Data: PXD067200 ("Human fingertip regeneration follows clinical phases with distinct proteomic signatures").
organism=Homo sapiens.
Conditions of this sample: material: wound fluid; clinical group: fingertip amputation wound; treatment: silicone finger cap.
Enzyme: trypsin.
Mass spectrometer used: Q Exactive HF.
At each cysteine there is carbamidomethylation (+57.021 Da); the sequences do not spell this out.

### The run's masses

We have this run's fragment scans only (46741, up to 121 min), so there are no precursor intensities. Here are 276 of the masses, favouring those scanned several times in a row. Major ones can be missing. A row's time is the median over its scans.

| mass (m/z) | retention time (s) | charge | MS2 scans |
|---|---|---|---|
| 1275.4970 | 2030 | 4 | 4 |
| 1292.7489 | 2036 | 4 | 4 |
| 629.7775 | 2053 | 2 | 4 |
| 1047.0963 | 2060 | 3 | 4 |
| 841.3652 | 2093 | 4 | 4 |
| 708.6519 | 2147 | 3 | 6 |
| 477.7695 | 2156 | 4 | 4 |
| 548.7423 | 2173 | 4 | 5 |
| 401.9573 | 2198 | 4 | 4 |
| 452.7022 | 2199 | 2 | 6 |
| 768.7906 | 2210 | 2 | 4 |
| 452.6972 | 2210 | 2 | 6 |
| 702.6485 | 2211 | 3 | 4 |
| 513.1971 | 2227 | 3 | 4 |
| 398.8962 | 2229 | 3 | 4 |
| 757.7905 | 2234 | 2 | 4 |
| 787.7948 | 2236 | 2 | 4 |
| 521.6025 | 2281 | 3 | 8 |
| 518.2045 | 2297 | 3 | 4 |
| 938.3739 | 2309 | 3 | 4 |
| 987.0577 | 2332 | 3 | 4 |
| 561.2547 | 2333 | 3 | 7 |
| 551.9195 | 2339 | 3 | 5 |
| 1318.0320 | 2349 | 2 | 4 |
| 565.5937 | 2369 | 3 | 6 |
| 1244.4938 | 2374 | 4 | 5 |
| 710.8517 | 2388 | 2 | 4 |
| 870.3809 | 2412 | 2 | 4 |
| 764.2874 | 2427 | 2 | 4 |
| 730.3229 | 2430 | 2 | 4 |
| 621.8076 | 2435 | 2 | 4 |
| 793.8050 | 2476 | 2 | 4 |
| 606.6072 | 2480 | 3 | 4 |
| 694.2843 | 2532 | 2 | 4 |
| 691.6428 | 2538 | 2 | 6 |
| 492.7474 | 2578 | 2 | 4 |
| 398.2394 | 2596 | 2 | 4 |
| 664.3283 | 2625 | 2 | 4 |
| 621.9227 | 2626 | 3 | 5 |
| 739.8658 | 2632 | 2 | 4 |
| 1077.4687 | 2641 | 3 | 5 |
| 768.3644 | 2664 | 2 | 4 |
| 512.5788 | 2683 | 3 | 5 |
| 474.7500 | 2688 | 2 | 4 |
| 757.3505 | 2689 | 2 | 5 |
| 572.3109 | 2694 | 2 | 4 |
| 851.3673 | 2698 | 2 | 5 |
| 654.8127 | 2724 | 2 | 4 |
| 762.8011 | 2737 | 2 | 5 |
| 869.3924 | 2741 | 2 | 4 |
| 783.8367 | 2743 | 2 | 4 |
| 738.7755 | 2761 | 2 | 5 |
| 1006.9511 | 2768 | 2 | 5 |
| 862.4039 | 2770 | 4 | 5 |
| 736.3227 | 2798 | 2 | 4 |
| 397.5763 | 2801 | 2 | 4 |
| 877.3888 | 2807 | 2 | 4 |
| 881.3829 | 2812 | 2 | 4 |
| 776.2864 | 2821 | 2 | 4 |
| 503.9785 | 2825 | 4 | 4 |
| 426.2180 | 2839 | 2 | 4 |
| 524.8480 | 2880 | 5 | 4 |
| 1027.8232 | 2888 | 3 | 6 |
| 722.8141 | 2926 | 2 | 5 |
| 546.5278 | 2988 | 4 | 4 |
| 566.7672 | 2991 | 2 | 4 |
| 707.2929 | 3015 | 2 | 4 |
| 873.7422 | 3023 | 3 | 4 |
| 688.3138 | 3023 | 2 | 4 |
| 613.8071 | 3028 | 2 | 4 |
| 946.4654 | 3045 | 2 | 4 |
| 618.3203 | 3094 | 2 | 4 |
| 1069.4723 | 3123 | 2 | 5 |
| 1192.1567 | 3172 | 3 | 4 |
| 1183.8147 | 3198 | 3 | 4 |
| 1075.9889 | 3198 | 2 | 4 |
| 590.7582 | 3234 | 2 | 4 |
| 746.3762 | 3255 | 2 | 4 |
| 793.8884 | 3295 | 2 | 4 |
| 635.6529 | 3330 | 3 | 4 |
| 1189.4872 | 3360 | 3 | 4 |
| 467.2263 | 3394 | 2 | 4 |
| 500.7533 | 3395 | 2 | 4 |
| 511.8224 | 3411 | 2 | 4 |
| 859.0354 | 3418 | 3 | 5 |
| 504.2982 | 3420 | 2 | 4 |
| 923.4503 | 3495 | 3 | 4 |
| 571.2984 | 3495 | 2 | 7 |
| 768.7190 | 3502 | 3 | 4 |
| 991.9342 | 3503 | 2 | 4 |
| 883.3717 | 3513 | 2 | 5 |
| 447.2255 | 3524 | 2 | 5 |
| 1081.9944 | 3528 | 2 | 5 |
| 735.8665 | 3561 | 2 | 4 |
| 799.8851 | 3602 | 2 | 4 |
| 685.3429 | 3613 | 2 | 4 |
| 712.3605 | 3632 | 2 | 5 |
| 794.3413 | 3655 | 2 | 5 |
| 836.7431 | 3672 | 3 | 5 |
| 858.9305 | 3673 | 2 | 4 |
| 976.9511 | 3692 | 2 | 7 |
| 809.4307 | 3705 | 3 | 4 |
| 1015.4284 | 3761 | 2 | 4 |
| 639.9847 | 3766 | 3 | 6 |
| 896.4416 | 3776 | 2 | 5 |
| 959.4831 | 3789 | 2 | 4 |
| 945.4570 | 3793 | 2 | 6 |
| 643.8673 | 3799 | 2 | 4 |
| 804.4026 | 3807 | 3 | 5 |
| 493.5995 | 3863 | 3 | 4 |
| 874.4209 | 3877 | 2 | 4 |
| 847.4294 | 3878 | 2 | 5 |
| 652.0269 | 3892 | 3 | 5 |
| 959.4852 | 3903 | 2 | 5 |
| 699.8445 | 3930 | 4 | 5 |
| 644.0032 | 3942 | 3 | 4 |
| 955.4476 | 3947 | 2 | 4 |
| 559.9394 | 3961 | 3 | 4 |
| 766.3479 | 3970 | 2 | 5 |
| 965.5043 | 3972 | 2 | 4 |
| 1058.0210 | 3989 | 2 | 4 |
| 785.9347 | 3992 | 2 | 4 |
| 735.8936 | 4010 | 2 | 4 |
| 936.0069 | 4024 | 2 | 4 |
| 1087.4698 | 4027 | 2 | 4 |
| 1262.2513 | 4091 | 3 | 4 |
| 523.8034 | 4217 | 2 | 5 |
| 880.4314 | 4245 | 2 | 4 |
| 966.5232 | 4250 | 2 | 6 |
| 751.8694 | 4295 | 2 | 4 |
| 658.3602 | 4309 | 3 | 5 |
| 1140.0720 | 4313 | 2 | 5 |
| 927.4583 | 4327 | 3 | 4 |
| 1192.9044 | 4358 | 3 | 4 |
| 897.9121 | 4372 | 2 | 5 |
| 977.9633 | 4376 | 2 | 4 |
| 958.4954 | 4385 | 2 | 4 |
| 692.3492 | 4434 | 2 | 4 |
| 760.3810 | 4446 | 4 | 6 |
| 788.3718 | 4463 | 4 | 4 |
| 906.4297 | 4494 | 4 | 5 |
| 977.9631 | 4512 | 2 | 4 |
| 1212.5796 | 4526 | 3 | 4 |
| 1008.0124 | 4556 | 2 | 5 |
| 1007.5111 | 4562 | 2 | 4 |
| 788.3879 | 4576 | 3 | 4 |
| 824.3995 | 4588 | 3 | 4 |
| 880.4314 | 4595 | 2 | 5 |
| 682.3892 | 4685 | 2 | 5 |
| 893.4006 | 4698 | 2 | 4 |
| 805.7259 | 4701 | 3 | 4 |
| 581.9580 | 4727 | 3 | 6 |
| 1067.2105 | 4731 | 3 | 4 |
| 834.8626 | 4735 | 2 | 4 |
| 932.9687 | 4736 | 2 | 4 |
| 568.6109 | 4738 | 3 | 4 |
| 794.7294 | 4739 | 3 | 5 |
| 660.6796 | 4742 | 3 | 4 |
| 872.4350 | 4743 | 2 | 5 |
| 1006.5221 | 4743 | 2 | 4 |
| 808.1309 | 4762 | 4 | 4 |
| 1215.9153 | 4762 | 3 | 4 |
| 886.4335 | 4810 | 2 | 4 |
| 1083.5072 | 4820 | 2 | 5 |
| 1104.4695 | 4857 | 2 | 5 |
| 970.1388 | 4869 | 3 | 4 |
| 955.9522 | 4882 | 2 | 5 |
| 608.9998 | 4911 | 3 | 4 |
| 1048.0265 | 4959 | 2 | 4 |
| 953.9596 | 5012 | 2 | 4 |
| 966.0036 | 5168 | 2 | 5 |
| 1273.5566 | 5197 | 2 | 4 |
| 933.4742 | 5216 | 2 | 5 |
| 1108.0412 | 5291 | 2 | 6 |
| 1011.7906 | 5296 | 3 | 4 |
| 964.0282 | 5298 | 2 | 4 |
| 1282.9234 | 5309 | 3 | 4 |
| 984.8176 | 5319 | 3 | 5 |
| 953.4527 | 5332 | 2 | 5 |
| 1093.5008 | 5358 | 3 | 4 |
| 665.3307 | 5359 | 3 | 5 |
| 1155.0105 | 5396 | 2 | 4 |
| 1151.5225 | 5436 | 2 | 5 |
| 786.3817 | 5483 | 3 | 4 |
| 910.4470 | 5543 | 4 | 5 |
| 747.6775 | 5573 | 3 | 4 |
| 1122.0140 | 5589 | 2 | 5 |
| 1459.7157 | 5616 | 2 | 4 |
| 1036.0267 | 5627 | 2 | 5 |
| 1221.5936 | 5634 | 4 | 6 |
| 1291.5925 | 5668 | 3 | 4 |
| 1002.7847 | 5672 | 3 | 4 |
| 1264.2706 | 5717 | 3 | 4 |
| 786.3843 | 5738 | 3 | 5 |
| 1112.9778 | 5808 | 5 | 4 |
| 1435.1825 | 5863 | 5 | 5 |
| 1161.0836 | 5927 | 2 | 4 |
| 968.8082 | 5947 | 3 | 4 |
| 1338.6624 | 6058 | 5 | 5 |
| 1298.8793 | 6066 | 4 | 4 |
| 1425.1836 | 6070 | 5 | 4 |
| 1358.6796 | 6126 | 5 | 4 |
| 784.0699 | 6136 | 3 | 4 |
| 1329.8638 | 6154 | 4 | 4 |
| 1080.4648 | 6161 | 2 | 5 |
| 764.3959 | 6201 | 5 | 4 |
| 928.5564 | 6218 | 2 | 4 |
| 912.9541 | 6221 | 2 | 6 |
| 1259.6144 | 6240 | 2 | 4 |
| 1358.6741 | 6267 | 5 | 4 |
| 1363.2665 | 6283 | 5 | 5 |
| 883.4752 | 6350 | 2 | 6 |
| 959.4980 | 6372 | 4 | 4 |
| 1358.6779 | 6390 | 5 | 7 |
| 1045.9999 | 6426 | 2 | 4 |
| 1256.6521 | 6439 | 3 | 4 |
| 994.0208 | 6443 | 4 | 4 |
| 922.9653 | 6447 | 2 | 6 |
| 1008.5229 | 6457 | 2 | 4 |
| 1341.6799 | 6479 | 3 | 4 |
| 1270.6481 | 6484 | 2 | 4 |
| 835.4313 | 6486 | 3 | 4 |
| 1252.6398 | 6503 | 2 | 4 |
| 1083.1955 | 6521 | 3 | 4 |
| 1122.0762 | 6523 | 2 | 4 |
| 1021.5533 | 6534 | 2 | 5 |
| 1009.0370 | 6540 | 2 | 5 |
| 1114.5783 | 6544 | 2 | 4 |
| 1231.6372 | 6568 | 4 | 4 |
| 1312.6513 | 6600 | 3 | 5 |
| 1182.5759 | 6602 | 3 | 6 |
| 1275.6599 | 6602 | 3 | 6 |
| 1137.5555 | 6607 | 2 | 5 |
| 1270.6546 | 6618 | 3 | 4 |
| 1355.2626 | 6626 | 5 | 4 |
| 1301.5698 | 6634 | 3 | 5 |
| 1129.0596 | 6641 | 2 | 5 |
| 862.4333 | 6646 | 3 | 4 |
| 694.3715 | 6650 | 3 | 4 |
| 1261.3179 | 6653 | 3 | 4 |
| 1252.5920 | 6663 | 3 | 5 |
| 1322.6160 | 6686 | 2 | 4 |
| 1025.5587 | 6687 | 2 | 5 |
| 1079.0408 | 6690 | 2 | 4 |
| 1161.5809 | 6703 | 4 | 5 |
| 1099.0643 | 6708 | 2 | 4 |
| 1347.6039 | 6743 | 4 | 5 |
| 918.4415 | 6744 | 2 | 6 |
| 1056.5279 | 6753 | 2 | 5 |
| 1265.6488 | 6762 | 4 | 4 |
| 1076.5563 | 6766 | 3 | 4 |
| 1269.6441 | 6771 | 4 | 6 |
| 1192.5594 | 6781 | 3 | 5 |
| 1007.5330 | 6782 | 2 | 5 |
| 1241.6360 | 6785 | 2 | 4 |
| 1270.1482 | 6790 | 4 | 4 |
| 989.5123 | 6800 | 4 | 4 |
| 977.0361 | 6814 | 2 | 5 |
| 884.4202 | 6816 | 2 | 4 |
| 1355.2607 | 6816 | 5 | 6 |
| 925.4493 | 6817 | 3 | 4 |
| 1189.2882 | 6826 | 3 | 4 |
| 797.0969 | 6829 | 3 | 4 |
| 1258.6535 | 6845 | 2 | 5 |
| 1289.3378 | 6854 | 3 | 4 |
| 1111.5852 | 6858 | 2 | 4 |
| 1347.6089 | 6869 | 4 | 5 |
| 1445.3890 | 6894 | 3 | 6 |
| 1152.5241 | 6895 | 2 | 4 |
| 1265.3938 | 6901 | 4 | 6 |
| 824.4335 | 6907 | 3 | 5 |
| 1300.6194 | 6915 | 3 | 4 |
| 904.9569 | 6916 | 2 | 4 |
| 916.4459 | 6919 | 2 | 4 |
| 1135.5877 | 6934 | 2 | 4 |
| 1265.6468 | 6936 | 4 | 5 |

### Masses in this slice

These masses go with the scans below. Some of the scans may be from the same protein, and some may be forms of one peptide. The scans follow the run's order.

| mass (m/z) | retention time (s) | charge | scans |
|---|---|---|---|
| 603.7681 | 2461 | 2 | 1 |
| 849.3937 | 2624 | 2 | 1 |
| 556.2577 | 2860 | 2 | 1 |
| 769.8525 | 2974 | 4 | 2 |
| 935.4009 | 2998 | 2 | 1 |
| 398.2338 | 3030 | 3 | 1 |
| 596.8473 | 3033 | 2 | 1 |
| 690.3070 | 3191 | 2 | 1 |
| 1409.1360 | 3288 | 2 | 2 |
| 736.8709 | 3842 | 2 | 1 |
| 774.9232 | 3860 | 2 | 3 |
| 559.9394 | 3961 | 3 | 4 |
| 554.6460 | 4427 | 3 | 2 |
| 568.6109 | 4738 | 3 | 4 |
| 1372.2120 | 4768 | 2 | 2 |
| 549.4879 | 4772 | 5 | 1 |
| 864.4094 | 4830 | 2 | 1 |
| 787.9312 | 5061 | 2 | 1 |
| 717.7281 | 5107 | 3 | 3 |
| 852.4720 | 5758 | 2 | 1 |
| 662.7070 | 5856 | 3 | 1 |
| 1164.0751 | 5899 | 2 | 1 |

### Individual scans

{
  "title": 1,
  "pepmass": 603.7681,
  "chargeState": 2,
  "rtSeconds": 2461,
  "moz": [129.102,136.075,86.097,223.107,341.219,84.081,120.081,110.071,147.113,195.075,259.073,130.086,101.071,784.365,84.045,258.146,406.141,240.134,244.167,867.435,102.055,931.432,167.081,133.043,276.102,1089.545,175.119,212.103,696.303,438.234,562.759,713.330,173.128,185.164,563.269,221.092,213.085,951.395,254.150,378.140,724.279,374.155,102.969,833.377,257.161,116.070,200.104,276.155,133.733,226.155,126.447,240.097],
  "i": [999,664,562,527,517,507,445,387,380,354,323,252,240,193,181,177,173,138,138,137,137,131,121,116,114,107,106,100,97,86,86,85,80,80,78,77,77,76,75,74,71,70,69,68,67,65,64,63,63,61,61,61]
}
Best match: QM(ox)FAQM(ox)YQK (confidence 95%)
From: Annexin A7 (ANXA7, P20073)
Annotated peaks: immonium Q-NH3 at 84.05 | immonium K-NH3 at 84.08 | a1 at 101.07 | immonium F at 120.08 | y1-H2O at 129.10 | y1-NH3 at 130.09 | immonium Y at 136.08 | y1 at 147.11 | b2-CH4SO at 212.10 | y2-H2O at 257.16 | y2-NH3 at 258.15 | b2-NH3 at 259.07 | b2 at 276.10 | b3-NH3 at 406.14 | y3 at 438.23 | y5-NH3 at 696.30 | y5 at 713.33 | y6 at 784.37 | y7-CH4SO at 867.44 | y7 at 931.43

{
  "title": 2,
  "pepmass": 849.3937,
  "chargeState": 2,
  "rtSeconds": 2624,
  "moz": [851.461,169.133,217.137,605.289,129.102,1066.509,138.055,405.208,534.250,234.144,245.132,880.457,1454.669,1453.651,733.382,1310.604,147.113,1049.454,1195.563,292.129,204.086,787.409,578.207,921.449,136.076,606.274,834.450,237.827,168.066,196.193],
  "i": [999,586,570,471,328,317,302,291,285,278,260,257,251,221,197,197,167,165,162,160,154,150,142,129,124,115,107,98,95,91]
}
Best match: LMGSNEGEFKAEGNSK (confidence 99%)
From: Collagen alpha-1(III) chain (COL3A1, P02461)
Annotated peaks: y1-H2O at 129.10 | y1 at 147.11 | a2 at 217.14 | y2 at 234.14 | b2 at 245.13 | y4 at 405.21 | y5 at 534.25 | y6 at 605.29 | y7 at 733.38 | y8 at 880.46 | y10 at 1066.51 | y11 at 1195.56 | y14 at 1453.65

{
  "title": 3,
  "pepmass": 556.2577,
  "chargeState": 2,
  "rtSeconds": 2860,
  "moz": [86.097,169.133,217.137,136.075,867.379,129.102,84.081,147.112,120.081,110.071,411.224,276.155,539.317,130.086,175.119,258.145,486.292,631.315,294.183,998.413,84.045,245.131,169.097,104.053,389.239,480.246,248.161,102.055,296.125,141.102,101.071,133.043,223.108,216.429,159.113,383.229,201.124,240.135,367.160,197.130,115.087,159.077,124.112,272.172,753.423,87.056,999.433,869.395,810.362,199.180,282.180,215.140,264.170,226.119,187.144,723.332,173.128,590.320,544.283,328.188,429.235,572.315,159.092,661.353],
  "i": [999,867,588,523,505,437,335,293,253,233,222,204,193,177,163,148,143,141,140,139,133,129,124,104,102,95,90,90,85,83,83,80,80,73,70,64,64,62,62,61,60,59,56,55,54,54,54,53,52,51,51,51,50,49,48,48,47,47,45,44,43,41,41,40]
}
Against scan 2, this peptide measures about 586.27 Da lighter. Shared peaks include scan 2's b2 and y1. Shifted by that mass: that scan's y8 to 294.18 (y2 here), y10 to 480.25 (y4 here), y14 to 867.38 (y8 here).
Best match: LMGSNEGEFK (confidence 99%)
From: Collagen alpha-1(III) chain (COL3A1, P02461)
Annotated peaks: immonium E-H2O at 84.05 | immonium K-NH3 at 84.08 | immonium L/I at 86.10 | immonium N at 87.06 | immonium E at 102.06 | immonium M at 104.05 | immonium F at 120.08 | y1-H2O at 129.10 | y1-NH3 at 130.09 | y1 at 147.11 | a2 at 217.14 | b2 at 245.13 | y2 at 294.18 | y4 at 480.25 | y6 at 723.33 | y7 at 810.36 | y8 at 867.38 | y9 at 998.41

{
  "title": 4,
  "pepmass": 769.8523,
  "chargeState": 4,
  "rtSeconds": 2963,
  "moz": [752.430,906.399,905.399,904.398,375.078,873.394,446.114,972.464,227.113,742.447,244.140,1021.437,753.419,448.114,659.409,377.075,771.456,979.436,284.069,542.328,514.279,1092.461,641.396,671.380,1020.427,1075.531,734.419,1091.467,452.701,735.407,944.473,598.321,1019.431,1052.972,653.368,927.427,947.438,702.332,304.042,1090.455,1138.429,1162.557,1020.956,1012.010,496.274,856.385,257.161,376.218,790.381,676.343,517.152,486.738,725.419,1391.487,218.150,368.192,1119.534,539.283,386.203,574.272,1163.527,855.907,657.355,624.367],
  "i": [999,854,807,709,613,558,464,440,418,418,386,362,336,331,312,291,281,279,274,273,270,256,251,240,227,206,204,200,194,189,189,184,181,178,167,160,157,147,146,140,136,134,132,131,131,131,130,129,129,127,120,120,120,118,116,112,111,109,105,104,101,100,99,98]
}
Best match: SRW(ox)QQGNVFSCSVM(ox)HEALHNHYTQK (confidence 65%); other (confidence 35%)
From: Immunoglobulin gamma-1 heavy chain (P0DOX5) (or a close relative), if the peptide is right
Annotated peaks: b2-NH3 at 227.11 | b2 at 244.14 | y2-H2O at 257.16 | y3 at 376.22 | b8++ at 486.74 | y4 at 539.28 | b4 at 574.27 | y5 at 676.34 | b5 at 702.33 | y6 at 790.38 | y14++ at 855.91 | b7 at 873.39 | a8 at 944.47 | y16-CH4SO++ at 947.44 | b8 at 972.46 | y16++ at 979.44 | y17++ at 1052.97 | b9 at 1119.53

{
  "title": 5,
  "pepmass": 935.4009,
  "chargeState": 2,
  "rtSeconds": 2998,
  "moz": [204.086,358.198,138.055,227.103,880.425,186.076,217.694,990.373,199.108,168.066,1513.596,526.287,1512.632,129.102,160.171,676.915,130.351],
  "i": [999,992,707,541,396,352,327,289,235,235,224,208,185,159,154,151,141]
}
Best match: SCDKTHTCPPCPAPEL (confidence 60%); other (confidence 40%)
From: Immunoglobulin gamma-1 heavy chain (P0DOX5) (or a close relative), if the peptide is right
Annotated peaks: y3 at 358.20 | y5 at 526.29 | y8 at 880.43 | b8 at 990.37

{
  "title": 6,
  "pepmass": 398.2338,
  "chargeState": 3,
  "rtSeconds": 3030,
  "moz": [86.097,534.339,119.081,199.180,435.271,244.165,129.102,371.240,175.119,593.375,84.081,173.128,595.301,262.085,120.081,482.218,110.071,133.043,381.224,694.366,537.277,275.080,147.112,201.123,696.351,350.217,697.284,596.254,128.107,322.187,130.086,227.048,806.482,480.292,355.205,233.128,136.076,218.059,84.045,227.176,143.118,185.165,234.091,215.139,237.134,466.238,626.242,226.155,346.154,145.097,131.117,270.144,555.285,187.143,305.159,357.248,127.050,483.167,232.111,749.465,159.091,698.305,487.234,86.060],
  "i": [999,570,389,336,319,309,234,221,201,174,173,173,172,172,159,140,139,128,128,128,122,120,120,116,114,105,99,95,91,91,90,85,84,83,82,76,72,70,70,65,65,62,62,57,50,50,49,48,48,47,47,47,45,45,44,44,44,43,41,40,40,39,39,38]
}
Best match: LLCGGVLVHPK (confidence 99%)
From: Kallikrein-13 (KLK13, Q9UKR3)
Annotated peaks: immonium K-NH3 at 84.08 | immonium L/I at 86.10 | immonium H at 110.07 | y1-H2O at 129.10 | y1-NH3 at 130.09 | immonium C(cam) at 133.04 | y1 at 147.11 | a2 at 199.18 | y2-H2O at 226.16 | b2 at 227.18 | y2 at 244.17 | CGG internal at 275.08 | LVH internal at 350.22 | y3 at 381.22 | y4 at 480.29 | y5 at 593.38 | y7 at 749.47 | y8 at 806.48

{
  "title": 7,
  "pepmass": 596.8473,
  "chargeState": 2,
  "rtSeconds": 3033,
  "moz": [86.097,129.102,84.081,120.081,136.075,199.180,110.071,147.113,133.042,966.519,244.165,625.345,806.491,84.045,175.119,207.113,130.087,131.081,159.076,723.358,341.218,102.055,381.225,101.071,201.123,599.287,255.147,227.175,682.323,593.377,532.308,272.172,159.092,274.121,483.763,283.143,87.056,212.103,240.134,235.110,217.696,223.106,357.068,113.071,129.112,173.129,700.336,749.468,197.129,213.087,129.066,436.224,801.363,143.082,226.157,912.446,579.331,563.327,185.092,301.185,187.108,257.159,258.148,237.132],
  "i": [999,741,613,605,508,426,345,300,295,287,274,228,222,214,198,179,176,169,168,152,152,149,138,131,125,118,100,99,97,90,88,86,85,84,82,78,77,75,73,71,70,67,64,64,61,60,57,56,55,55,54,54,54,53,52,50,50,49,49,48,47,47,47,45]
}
The same neutral mass as scan 6, at another charge and at about the same time. Recurring here: scan 6's b2, y1, y2, y3, y5, y7 and y8.
Best match: LLCGGVLVHPK (confidence 99%)
From: Kallikrein-13 (KLK13, Q9UKR3)
Annotated peaks: immonium K-NH3 at 84.08 | immonium L/I at 86.10 | immonium H at 110.07 | y1-H2O at 129.10 | y1-NH3 at 130.09 | immonium C(cam) at 133.04 | y1 at 147.11 | a2 at 199.18 | y2-H2O at 226.16 | b2 at 227.18 | y2 at 244.17 | y3 at 381.23 | y9++ at 483.76 | y5 at 593.38 | y7 at 749.47 | y8 at 806.49 | y9 at 966.52

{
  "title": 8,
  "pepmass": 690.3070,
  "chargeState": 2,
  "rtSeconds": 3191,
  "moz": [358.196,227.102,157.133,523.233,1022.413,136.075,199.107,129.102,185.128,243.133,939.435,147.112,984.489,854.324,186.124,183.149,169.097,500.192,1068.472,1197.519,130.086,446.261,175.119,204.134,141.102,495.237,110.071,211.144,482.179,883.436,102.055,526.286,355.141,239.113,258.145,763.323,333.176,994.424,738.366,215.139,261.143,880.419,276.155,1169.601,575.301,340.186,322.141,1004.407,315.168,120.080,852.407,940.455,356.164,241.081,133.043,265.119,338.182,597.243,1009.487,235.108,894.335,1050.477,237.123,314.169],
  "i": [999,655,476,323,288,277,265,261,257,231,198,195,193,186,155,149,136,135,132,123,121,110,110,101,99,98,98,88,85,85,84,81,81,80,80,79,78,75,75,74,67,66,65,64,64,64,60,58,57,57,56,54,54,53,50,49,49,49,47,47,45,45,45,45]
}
Best match: THTCPPCPAPEL (confidence 99%)
From: Immunoglobulin gamma-1 heavy chain (P0DOX5) (or a close relative)
Annotated peaks: immonium E at 102.06 | immonium H at 110.07 | immonium C(cam) at 133.04 | b2 at 239.11 | y2-H2O at 243.13 | y2 at 261.14 | y3-H2O at 340.19 | CPP internal at 355.14 | y3 at 358.20 | b4-H2O at 482.18 | b4 at 500.19 | PPCPA internal at 523.23 | y5 at 526.29 | b5 at 597.24 | b7 at 854.32 | y8 at 880.42 | a9 at 994.42 | b9-H2O at 1004.41 | b9 at 1022.41

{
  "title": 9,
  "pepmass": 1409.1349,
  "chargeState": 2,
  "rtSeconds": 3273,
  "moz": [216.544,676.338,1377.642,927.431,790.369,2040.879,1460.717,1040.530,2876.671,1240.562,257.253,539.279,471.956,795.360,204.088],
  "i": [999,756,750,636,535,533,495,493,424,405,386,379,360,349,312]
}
Best match: WQQGNVFSCSVM(ox)HEALHNHYTQK (confidence 90%)
From: Immunoglobulin gamma-1 heavy chain (P0DOX5) (or a close relative)
Annotated peaks: y4 at 539.28 | y5 at 676.34 | y6 at 790.37 | y7 at 927.43 | y8 at 1040.53 | y11 at 1377.64

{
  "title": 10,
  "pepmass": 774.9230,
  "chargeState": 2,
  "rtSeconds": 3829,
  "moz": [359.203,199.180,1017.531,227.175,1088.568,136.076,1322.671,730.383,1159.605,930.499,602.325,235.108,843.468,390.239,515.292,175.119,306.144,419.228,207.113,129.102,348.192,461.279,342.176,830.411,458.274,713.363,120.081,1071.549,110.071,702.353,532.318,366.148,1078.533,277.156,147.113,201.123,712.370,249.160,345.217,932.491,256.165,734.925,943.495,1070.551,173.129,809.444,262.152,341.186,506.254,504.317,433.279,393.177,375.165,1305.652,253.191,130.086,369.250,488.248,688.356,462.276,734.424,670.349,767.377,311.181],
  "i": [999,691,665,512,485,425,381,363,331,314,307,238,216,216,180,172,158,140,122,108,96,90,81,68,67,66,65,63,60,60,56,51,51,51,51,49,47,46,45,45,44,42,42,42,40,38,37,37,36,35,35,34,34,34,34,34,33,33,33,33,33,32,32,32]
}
Best match: LIYAASSLQSGVPSR (confidence 99%)
From: Immunoglobulin kappa variable 1D-12 (IGKV1D-12, P01611) (or a close relative)
Annotated peaks: immonium Y at 136.08 | SL-CO internal at 173.13 | y1 at 175.12 | a2 at 199.18 | SL internal at 201.12 | YA-CO internal at 207.11 | b2 at 227.18 | YA internal at 235.11 | IY-CO internal at 249.16 | y2 at 262.15 | IY internal at 277.16 | YAA internal at 306.14 | y3-NH3 at 342.18 | IYA internal at 348.19 | y3 at 359.20 | b3 at 390.24 | YAAS internal at 393.18 | IYAA internal at 419.23 | a4 at 433.28 | y4 at 458.27 | b4 at 461.28 | a5 at 504.32 | y5 at 515.29 | b5 at 532.32 | y6 at 602.33 | y7-H2O at 712.37 | y7-NH3 at 713.36 | y7 at 730.38 | y8 at 843.47 | y9 at 930.50 | y10 at 1017.53 | y11-H2O at 1070.55 | y11-NH3 at 1071.55 | y11 at 1088.57 | y12 at 1159.61 | y13-NH3 at 1305.65 | y13 at 1322.67

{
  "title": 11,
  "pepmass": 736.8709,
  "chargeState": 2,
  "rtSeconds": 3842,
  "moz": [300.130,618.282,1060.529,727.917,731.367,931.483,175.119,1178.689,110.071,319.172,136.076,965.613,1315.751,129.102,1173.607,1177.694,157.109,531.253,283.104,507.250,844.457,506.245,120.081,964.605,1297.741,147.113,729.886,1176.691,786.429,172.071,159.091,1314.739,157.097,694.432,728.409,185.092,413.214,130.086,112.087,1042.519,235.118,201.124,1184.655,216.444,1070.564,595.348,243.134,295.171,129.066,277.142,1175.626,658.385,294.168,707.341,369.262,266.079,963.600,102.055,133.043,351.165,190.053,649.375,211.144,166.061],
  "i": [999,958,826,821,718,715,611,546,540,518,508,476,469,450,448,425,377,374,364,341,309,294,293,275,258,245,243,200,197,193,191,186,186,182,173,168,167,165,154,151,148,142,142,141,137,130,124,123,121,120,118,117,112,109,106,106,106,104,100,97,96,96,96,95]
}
Best match: NGQIESLISPDGSR (confidence 99%)
From: Collagen alpha-1(III) chain (COL3A1, P02461)
Annotated peaks: immonium E at 102.06 | immonium R-NH3 at 112.09 | y1-H2O at 157.11 | b2 at 172.07 | y1 at 175.12 | b3-NH3 at 283.10 | b3 at 300.13 | y3 at 319.17 | b4 at 413.21 | y5 at 531.25 | y6 at 618.28 | y7 at 731.37 | y8 at 844.46 | y9 at 931.48 | y10-H2O at 1042.52 | y10 at 1060.53 | y11 at 1173.61

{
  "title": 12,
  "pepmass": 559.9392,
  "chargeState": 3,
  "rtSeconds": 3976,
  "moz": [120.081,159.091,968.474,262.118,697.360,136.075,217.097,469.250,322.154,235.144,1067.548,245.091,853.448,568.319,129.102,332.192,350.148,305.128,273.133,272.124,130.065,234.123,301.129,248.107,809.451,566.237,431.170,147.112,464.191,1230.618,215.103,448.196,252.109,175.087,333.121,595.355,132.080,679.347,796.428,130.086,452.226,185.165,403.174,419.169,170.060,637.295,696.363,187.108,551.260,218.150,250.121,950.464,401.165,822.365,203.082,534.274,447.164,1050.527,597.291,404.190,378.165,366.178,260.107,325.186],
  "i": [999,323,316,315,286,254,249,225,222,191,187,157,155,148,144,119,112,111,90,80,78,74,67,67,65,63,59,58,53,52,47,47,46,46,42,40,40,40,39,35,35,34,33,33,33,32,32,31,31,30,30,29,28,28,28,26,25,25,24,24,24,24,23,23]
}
Best match: FNWYVDGVEVHNAK (confidence 99%)
From: Immunoglobulin gamma-1 heavy chain (P0DOX5) (or a close relative)
Annotated peaks: immonium F at 120.08 | y1-H2O at 129.10 | y1-NH3 at 130.09 | immonium Y at 136.08 | y1 at 147.11 | immonium W at 159.09 | VD-CO internal at 187.11 | VD internal at 215.10 | y2 at 218.15 | a2 at 234.12 | b2-NH3 at 245.09 | HN internal at 252.11 | b2 at 262.12 | VDG internal at 272.12 | NW-CO internal at 273.13 | NW internal at 301.13 | WY-CO internal at 322.15 | y3 at 332.19 | WY internal at 350.15 | EVH internal at 366.18 | YVD internal at 378.17 | DGVE internal at 401.17 | b3-NH3 at 431.17 | b3 at 448.20 | y4-NH3 at 452.23 | NWY internal at 464.19 | y4 at 469.25 | y10++ at 534.27 | y5 at 568.32 | y6-H2O at 679.35 | y6 at 697.36 | y7 at 796.43 | y8 at 853.45 | y9-H2O at 950.46 | y9 at 968.47 | y10-NH3 at 1050.53 | y10 at 1067.55 | y11 at 1230.62

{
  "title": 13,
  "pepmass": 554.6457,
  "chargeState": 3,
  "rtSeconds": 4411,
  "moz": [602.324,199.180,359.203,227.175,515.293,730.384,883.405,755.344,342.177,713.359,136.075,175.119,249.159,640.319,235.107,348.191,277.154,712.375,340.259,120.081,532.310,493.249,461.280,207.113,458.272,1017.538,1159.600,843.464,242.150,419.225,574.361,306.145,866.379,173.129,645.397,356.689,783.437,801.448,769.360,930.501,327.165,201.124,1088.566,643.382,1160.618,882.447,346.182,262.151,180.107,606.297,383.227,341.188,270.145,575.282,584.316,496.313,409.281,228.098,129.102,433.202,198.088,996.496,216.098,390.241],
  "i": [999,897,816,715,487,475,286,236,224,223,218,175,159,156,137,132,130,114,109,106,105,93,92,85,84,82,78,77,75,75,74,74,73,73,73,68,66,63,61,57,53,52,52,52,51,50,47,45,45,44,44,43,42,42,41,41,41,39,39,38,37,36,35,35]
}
Against scan 10, this peptide measures about 113.08 Da heavier. Shared peaks include scan 10's y5, y6, y7, y8, y9, y10, y11 and y12. Shifted by that mass: scan 10's b4 to 574.36 (b5 here), b5 to 645.40 (b6 here).
Best match: LLIYAASSLQSGVPSR (confidence 99%)
From: Immunoglobulin kappa variable 1D-12 (IGKV1D-12, P01611) (or a close relative)
Annotated peaks: immonium Y at 136.08 | SL-CO internal at 173.13 | y1 at 175.12 | y3++ at 180.11 | QS-H2O internal at 198.09 | a2 at 199.18 | SL internal at 201.12 | YA-CO internal at 207.11 | QS internal at 216.10 | b2 at 227.18 | YA internal at 235.11 | LQ internal at 242.15 | IY-CO internal at 249.16 | y2 at 262.15 | IY internal at 277.15 | YAA internal at 306.15 | b3 at 340.26 | y3-H2O at 341.19 | y3-NH3 at 342.18 | IYA internal at 348.19 | y7-H2O++ at 356.69 | y3 at 359.20 | LIY internal at 390.24 | y4 at 458.27 | y5 at 515.29 | b5 at 574.36 | y6-H2O at 584.32 | y6 at 602.32 | b6 at 645.40 | y7-H2O at 712.38 | y7-NH3 at 713.36 | y7 at 730.38 | b8-H2O at 801.45 | y8 at 843.46 | y9 at 930.50 | y10 at 1017.54 | y11 at 1088.57 | y12 at 1159.60
Another precursor seems to contribute: LLQDFFNGR/2 at m/z 555.29, with y3 at 346.18 | y4 at 493.25 | y5 at 640.32 | y6 at 755.34 | y7 at 883.41 | y8 at 996.50

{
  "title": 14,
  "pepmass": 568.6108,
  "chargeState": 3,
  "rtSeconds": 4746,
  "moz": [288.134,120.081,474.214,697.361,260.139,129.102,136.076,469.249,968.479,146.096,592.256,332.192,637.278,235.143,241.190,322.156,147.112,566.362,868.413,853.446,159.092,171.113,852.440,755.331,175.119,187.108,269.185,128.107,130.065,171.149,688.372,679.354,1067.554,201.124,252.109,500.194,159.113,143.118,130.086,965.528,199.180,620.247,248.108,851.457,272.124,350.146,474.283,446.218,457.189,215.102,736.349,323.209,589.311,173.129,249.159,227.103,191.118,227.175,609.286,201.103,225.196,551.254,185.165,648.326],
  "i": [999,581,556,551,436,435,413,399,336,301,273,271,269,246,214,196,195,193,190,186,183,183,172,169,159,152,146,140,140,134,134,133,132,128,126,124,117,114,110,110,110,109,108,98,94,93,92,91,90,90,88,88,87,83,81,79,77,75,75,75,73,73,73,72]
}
Against scan 12, this peptide measures about 26.01 Da heavier. Recurring here: scan 12's y1, y3, y4, y6, y8, y9 and y10. Shifted by that mass: that scan's b2 to 288.13, b3 to 474.21.
Best match: (+26)-FNWYVDGVEVHNAK (confidence 85%); other (confidence 15%)
From: Immunoglobulin gamma-1 heavy chain (P0DOX5) (or a close relative)
Annotated peaks: immonium F at 120.08 | y1-H2O at 129.10 | y1-NH3 at 130.09 | immonium Y at 136.08 | a1 at 146.10 | y1 at 147.11 | immonium W at 159.09 | VD-CO internal at 187.11 | y2-NH3 at 201.12 | VD internal at 215.10 | HN internal at 252.11 | a2 at 260.14 | VDG internal at 272.12 | b2 at 288.13 | y3 at 332.19 | a3 at 446.22 | b3-NH3 at 457.19 | y4 at 469.25 | b3 at 474.21 | a4 at 609.29 | b4-NH3 at 620.25 | b4 at 637.28 | y6-H2O at 679.35 | y6 at 697.36 | b5 at 736.35 | y8 at 853.45 | y9 at 968.48 | y10 at 1067.55

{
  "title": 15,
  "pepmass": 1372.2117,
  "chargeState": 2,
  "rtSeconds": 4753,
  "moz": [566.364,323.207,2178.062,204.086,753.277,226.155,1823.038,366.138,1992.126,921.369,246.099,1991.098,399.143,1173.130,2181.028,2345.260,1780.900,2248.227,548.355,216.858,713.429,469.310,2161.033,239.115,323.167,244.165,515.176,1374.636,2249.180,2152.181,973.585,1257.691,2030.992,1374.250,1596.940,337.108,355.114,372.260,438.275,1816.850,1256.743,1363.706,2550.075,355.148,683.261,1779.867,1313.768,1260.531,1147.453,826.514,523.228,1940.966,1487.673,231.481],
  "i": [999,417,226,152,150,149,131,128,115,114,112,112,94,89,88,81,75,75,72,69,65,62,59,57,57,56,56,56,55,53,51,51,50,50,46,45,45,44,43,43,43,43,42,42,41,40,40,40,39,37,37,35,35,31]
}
Best match: HTCPPCPAPELLGGPSVFLFPPKPK (confidence 99%)
From: Immunoglobulin gamma-1 heavy chain (P0DOX5) (or a close relative)
Annotated peaks: y2-H2O at 226.16 | b2 at 239.12 | y2 at 244.17 | PPK internal at 323.21 | y3 at 372.26 | b3 at 399.14 | y4 at 469.31 | CPPC internal at 515.18 | PPCPA internal at 523.23 | y5 at 566.36 | y6 at 713.43 | b6 at 753.28 | y7 at 826.51 | b8 at 921.37 | y8 at 973.59 | b10 at 1147.45 | y22++ at 1173.13 | y11 at 1256.74 | b11 at 1260.53 | y12 at 1313.77 | p-NH3++ at 1363.71 | b14 at 1487.67 | y15 at 1596.94 | y17 at 1823.04 | y19 at 1991.10 | b19 at 2030.99 | b20 at 2178.06 | y21 at 2248.23 | y22 at 2345.26

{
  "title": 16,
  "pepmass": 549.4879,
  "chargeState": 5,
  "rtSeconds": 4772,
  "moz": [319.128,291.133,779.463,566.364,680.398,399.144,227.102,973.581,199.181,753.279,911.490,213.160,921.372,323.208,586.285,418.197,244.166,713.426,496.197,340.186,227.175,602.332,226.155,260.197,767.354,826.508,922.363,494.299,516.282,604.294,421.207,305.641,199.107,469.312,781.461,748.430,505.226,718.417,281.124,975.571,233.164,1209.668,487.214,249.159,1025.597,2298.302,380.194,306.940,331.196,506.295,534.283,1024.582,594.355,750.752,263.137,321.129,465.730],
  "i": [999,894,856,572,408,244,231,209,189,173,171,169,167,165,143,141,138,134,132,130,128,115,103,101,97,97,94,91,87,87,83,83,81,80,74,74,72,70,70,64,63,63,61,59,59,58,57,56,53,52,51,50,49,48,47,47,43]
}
Same neutral mass as scan 15, in a different charge state and at about the same time. Shared peaks include scan 15's b6, b8, y2, y4, y5, y6, y7 and y8.
Best match: HTCPPCPAPELLGGPSVFLFPPKPK (confidence 90%)
From: Immunoglobulin gamma-1 heavy chain (P0DOX5) (or a close relative)
Annotated peaks: y2-H2O at 226.16 | y2 at 244.17 | PPK internal at 323.21 | PEL internal at 340.19 | b3 at 399.14 | y4 at 469.31 | b4 at 496.20 | y5 at 566.36 | y6 at 713.43 | b6 at 753.28 | y7 at 826.51 | b8 at 921.37 | y8 at 973.58

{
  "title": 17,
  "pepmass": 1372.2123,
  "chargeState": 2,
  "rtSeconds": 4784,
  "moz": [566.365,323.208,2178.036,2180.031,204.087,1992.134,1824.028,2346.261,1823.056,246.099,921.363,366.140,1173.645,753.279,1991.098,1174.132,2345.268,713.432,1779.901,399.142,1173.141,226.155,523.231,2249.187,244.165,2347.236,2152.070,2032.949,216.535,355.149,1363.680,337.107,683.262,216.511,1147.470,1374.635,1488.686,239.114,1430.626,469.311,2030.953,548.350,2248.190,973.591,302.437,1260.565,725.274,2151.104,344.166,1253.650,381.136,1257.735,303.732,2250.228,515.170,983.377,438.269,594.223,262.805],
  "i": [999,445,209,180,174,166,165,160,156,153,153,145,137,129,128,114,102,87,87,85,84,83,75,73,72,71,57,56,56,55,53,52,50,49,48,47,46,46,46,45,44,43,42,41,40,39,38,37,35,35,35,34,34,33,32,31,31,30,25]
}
The same precursor as scan 15. The peaks in common include that scan's y5, y6, y8, y17, y19, y21, y22 and y22++.
Best match: HTCPPCPAPELLGGPSVFLFPPKPK (confidence 99%)
From: Immunoglobulin gamma-1 heavy chain (P0DOX5) (or a close relative)
Annotated peaks: y2-H2O at 226.16 | b2 at 239.11 | y2 at 244.17 | PPK internal at 323.21 | b3-H2O at 381.14 | b3 at 399.14 | y4 at 469.31 | CPPC internal at 515.17 | PPCPA internal at 523.23 | y5 at 566.37 | y6 at 713.43 | b6 at 753.28 | b8 at 921.36 | y8 at 973.59 | b10 at 1147.47 | y22++ at 1173.14 | y22++ iso1 at 1173.65 | b11 at 1260.57 | p-NH3++ at 1363.68 | y17 at 1823.06 | y19 at 1991.10 | b19 at 2030.95 | b20 at 2178.04 | y21 at 2248.19 | y21 iso1 at 2249.19 | y22 at 2345.27 | y22 iso1 at 2346.26

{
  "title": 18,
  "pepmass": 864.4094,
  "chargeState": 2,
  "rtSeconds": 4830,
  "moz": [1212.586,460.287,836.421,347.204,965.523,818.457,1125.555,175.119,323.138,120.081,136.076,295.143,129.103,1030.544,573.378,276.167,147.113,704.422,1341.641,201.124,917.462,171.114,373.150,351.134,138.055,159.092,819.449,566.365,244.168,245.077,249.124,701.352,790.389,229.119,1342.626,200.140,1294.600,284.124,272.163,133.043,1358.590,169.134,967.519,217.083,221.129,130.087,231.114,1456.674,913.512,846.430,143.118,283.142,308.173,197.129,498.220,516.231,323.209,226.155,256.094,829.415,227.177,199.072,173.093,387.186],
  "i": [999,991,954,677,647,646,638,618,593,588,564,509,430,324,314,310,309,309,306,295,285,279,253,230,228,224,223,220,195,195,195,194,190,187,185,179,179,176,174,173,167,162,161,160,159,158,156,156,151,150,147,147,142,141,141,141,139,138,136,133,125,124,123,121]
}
Best match: LGTDESCFNMILATR (confidence 99%)
From: Annexin A7 (ANXA7, P20073)
Annotated peaks: immonium F at 120.08 | immonium C(cam) at 133.04 | a2 at 143.12 | b2 at 171.11 | AT internal at 173.09 | y1 at 175.12 | TD-H2O internal at 199.07 | TD internal at 217.08 | IL internal at 227.18 | a3 at 244.17 | DE internal at 245.08 | b3 at 272.16 | y2 at 276.17 | y3 at 347.20 | b4 at 387.19 | y4 at 460.29 | b5-H2O at 498.22 | b5 at 516.23 | y5 at 573.38 | y6 at 704.42 | y7 at 818.46 | y8 at 965.52 | y9 at 1125.56 | y10 at 1212.59 | y11 at 1341.64 | y12 at 1456.67

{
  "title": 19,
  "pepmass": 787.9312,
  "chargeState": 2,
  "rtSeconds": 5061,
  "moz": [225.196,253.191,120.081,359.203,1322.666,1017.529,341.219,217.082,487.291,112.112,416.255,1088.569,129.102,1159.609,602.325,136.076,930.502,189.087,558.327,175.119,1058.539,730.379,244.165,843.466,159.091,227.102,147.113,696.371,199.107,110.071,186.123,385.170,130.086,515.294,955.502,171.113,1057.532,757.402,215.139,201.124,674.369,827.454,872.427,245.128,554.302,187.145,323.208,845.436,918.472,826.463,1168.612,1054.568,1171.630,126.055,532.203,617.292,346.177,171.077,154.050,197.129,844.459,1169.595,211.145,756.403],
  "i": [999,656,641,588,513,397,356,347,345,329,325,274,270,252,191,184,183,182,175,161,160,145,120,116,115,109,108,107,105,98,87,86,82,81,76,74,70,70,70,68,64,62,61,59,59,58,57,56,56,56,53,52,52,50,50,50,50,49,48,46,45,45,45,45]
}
Compared with scan 10, the neutral mass is about 26.02 Da heavier. Shared peaks include scan 10's y6, y7, y8, y9, y10, y11, y12 and y13. Shifted by that mass: scan 10's b2 to 253.19, b3 to 416.26, b4 to 487.29, b5 to 558.33.
Best match: (+26)-LIYAASSLQSGVPSR (confidence 80%); other (confidence 20%)
From: Immunoglobulin kappa variable 1D-12 (IGKV1D-12, P01611) (or a close relative), if the peptide is right
Annotated peaks: a1 at 112.11 | immonium Y at 136.08 | y1 at 175.12 | VP internal at 197.13 | SL internal at 201.12 | a2 at 225.20 | y2-NH3 at 245.13 | b2 at 253.19 | y3 at 359.20 | b3 at 416.26 | b4 at 487.29 | y5 at 515.29 | b5 at 558.33 | y6 at 602.33 | y7 at 730.38 | b8-H2O at 827.45 | y8 at 843.47 | y9 at 930.50 | y10 at 1017.53 | y11 at 1088.57 | y12 at 1159.61 | y13 at 1322.67

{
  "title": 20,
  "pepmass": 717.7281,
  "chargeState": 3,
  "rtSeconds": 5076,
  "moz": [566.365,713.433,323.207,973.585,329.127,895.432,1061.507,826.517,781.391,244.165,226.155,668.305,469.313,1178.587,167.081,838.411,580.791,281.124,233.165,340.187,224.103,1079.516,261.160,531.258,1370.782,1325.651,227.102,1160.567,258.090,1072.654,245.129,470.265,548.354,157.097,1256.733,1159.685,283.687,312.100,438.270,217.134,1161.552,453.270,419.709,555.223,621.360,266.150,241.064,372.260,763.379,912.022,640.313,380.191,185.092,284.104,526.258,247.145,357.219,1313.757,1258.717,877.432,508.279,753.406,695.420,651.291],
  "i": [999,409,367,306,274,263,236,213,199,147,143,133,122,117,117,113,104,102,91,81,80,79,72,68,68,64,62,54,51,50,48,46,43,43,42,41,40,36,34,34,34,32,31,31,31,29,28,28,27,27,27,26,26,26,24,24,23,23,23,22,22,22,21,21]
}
Against scan 16, this peptide measures about 592.24 Da lighter. Recurring here: that scan's y2, y4, y5, y6, y7 and y8. Moved by the same mass: that scan's b8 to 329.13 (b3 here).
Best match: CPAPELLGGPSVFLFPPKPK (confidence 98%)
From: Immunoglobulin gamma-1 heavy chain (P0DOX5) (or a close relative)
Annotated peaks: PS-CO internal at 157.10 | PS-H2O internal at 167.08 | PS internal at 185.09 | FP-CO internal at 217.13 | y2-H2O at 226.16 | PE internal at 227.10 | FL-CO internal at 233.17 | y2 at 244.17 | FP internal at 245.13 | VF internal at 247.15 | b2 at 258.09 | FL internal at 261.16 | PAP internal at 266.15 | y5++ at 283.69 | PPK internal at 323.21 | b3 at 329.13 | PEL internal at 340.19 | y6++ at 357.22 | y3 at 372.26 | PELL internal at 453.27 | y4 at 469.31 | PAPEL internal at 508.28 | b5 at 555.22 | y5 at 566.37 | PAPELL internal at 621.36 | a6 at 640.31 | b6 at 668.31 | y6 at 713.43 | b7-H2O at 763.38 | b7 at 781.39 | y7 at 826.52 | b8 at 838.41 | b9 at 895.43 | y17++ at 912.02 | y8 at 973.59 | b11-H2O at 1061.51 | y9 at 1072.65 | b11 at 1079.52 | y10 at 1159.69 | b12-H2O at 1160.57 | b12 at 1178.59 | y11 at 1256.73 | y12 at 1313.76 | b13 at 1325.65 | y13 at 1370.78

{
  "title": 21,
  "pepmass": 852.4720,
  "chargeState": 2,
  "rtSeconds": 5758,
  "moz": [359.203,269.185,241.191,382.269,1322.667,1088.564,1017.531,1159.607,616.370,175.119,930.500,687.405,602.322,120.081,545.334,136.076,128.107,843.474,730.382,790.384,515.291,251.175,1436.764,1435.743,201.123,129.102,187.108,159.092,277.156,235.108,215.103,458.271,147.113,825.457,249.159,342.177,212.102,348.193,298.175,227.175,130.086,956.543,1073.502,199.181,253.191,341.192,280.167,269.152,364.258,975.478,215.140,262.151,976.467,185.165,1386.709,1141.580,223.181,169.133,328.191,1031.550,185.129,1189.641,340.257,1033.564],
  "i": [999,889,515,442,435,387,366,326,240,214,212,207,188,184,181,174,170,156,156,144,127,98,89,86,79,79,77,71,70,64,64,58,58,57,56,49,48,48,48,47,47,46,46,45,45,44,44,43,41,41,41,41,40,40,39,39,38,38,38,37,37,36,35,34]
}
Relative to scan 13, this peptide measures about 42.01 Da heavier. Shared peaks include scan 13's y5, y6, y7, y8, y9, y10, y11 and y12. Shifted by that mass: that scan's b2 to 269.19, b3 to 382.27, b5 to 616.37, b6 to 687.41.
Best match: (ac)-LLIYAASSLQSGVPSR (confidence 85%); other (confidence 15%)
From: Immunoglobulin kappa variable 1D-12 (IGKV1D-12, P01611) (or a close relative)
Annotated peaks: a1 at 128.11 | immonium Y at 136.08 | y1 at 175.12 | LI-CO internal at 199.18 | SL internal at 201.12 | LI internal at 227.18 | YA internal at 235.11 | a2 at 241.19 | IY-CO internal at 249.16 | b2-H2O at 251.18 | y2 at 262.15 | b2 at 269.19 | IY internal at 277.16 | y3-H2O at 341.19 | y3-NH3 at 342.18 | IYA internal at 348.19 | y3 at 359.20 | b3-H2O at 364.26 | b3 at 382.27 | y4 at 458.27 | y5 at 515.29 | b4 at 545.33 | y6 at 602.32 | b5 at 616.37 | b6 at 687.41 | y7 at 730.38 | y8-H2O at 825.46 | y8 at 843.47 | y9 at 930.50 | b9-H2O at 956.54 | y10 at 1017.53 | y11 at 1088.56 | y12 at 1159.61 | b11 at 1189.64 | y13 at 1322.67 | y14 at 1435.74

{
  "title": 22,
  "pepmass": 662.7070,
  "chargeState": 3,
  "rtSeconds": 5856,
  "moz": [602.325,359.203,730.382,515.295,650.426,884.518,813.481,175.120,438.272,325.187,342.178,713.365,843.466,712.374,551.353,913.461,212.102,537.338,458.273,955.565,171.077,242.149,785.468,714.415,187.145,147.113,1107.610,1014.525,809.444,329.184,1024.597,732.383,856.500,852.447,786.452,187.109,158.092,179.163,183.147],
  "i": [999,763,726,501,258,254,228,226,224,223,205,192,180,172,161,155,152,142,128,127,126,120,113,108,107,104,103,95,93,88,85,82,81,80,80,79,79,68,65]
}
Against scan 13, the neutral mass is about 324.18 Da heavier. Recurring here: that scan's y1, y3, y4, y5, y6, y7 and y8. Shifted by that mass: scan 13's b2 to 551.35 (b5 here).
Best match: APK(fo)LLIYAASSLQSGVPSR (confidence 50%); (fo)-APKLLIYAASSLQSGVPSR (confidence 35%)
The doubt is over which residue is modified.
From: Immunoglobulin kappa variable 1D-12 (IGKV1D-12, P01611) (or a close relative)
Annotated peaks, taking the likeliest candidate: y1-NH3 at 158.09 | y1 at 175.12 | LQ internal at 242.15 | b3 at 325.19 | SLQ internal at 329.18 | y3-NH3 at 342.18 | y3 at 359.20 | b4 at 438.27 | y4 at 458.27 | y5 at 515.30 | b5 at 551.35 | y6 at 602.33 | y7-H2O at 712.37 | y7-NH3 at 713.37 | y7 at 730.38 | y8 at 843.47 | y9-NH3 at 913.46

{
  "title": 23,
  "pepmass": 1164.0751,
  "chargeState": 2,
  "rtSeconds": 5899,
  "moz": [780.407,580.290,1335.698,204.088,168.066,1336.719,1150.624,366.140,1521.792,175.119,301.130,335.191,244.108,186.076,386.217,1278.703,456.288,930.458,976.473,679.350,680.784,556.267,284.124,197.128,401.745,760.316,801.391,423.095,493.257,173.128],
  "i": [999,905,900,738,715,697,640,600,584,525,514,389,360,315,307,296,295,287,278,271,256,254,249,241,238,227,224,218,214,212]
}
Best match: TAMFFAHWGQGTLVTVSSASTK (confidence 90%)
From: Immunoglobulin gamma-1 heavy chain (P0DOX5)
Annotated peaks: WG internal at 244.11 | y3 at 335.19 | y5 at 493.26 | y6 at 580.29 | y7 at 679.35 | y8 at 780.41 | y18-NH3++ at 930.46 | y12 at 1150.62 | y13 at 1278.70 | y14 at 1335.70 | y15 at 1521.79

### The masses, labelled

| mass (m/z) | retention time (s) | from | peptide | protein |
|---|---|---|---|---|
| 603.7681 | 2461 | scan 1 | QM(ox)FAQM(ox)YQK | ANXA7 |
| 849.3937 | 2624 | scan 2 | LMGSNEGEFKAEGNSK | COL3A1 |
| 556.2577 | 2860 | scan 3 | LMGSNEGEFK | COL3A1 |
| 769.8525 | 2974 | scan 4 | SRW(ox)QQGNVFSCSVM(ox)HEALHNHYTQK (uncertain) | Immunoglobulin gamma-1 heavy chain (P0DOX5) (or a close relative), if the peptide is right |
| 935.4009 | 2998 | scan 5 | SCDKTHTCPPCPAPEL (uncertain) | Immunoglobulin gamma-1 heavy chain (P0DOX5) (or a close relative), if the peptide is right |
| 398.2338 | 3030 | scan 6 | LLCGGVLVHPK | KLK13 |
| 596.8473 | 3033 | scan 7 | LLCGGVLVHPK | KLK13 |
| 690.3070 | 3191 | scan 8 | THTCPPCPAPEL | Immunoglobulin gamma-1 heavy chain (P0DOX5) (or a close relative) |
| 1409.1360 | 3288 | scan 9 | WQQGNVFSCSVM(ox)HEALHNHYTQK | Immunoglobulin gamma-1 heavy chain (P0DOX5) (or a close relative) |
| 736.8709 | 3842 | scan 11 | NGQIESLISPDGSR | COL3A1 |
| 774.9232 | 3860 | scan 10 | LIYAASSLQSGVPSR | IGKV1D-12 (or a close relative) |
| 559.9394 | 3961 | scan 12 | FNWYVDGVEVHNAK | Immunoglobulin gamma-1 heavy chain (P0DOX5) (or a close relative) |
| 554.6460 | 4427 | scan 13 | LLIYAASSLQSGVPSR | IGKV1D-12 (or a close relative) |
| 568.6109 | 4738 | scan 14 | (+26)-FNWYVDGVEVHNAK | Immunoglobulin gamma-1 heavy chain (P0DOX5) (or a close relative) |
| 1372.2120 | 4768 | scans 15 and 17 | HTCPPCPAPELLGGPSVFLFPPKPK | Immunoglobulin gamma-1 heavy chain (P0DOX5) (or a close relative) |
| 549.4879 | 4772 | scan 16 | HTCPPCPAPELLGGPSVFLFPPKPK | Immunoglobulin gamma-1 heavy chain (P0DOX5) (or a close relative) |
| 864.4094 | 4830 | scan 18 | LGTDESCFNMILATR | ANXA7 |
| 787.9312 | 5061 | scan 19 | (+26)-LIYAASSLQSGVPSR (uncertain) | IGKV1D-12 (or a close relative), if the peptide is right |
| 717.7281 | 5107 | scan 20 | CPAPELLGGPSVFLFPPKPK | Immunoglobulin gamma-1 heavy chain (P0DOX5) (or a close relative) |
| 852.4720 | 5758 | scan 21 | (ac)-LLIYAASSLQSGVPSR | IGKV1D-12 (or a close relative) |
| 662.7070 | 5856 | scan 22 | APK(fo)LLIYAASSLQSGVPSR (site uncertain) | IGKV1D-12 (or a close relative) |
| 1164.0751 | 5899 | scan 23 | TAMFFAHWGQGTLVTVSSASTK | Immunoglobulin gamma-1 heavy chain (P0DOX5) |

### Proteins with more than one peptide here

- Scans 1 and 18: 2 peptides of Annexin A7 (ANXA7, P20073). These scans cover residues 357-371 and 456-464 of its 488 residues.
- Scans 2, 3 and 11: 3 peptides of Collagen alpha-1(III) chain (COL3A1, P02461). These scans cover residues 1242-1255 and 1392-1407 of its 1466 residues.
- Scans 8, 9, 12, 14, 15, 16, 17, 20 and 23: 6 peptides of Immunoglobulin gamma-1 heavy chain (P0DOX5). These scans cover residues 102-123, 225-250, 277-290 and 419-441 of its 449 residues. 5 of the peptides could also come from a close relative. Scans 4 and 5 may belong here too.
- Scans 10, 13, 21 and 22: 3 peptides of Immunoglobulin kappa variable 1D-12 (IGKV1D-12, P01611). These scans cover residues 65-83 of its 117 residues. Each could also come from a close relative. Scan 19 may belong here too.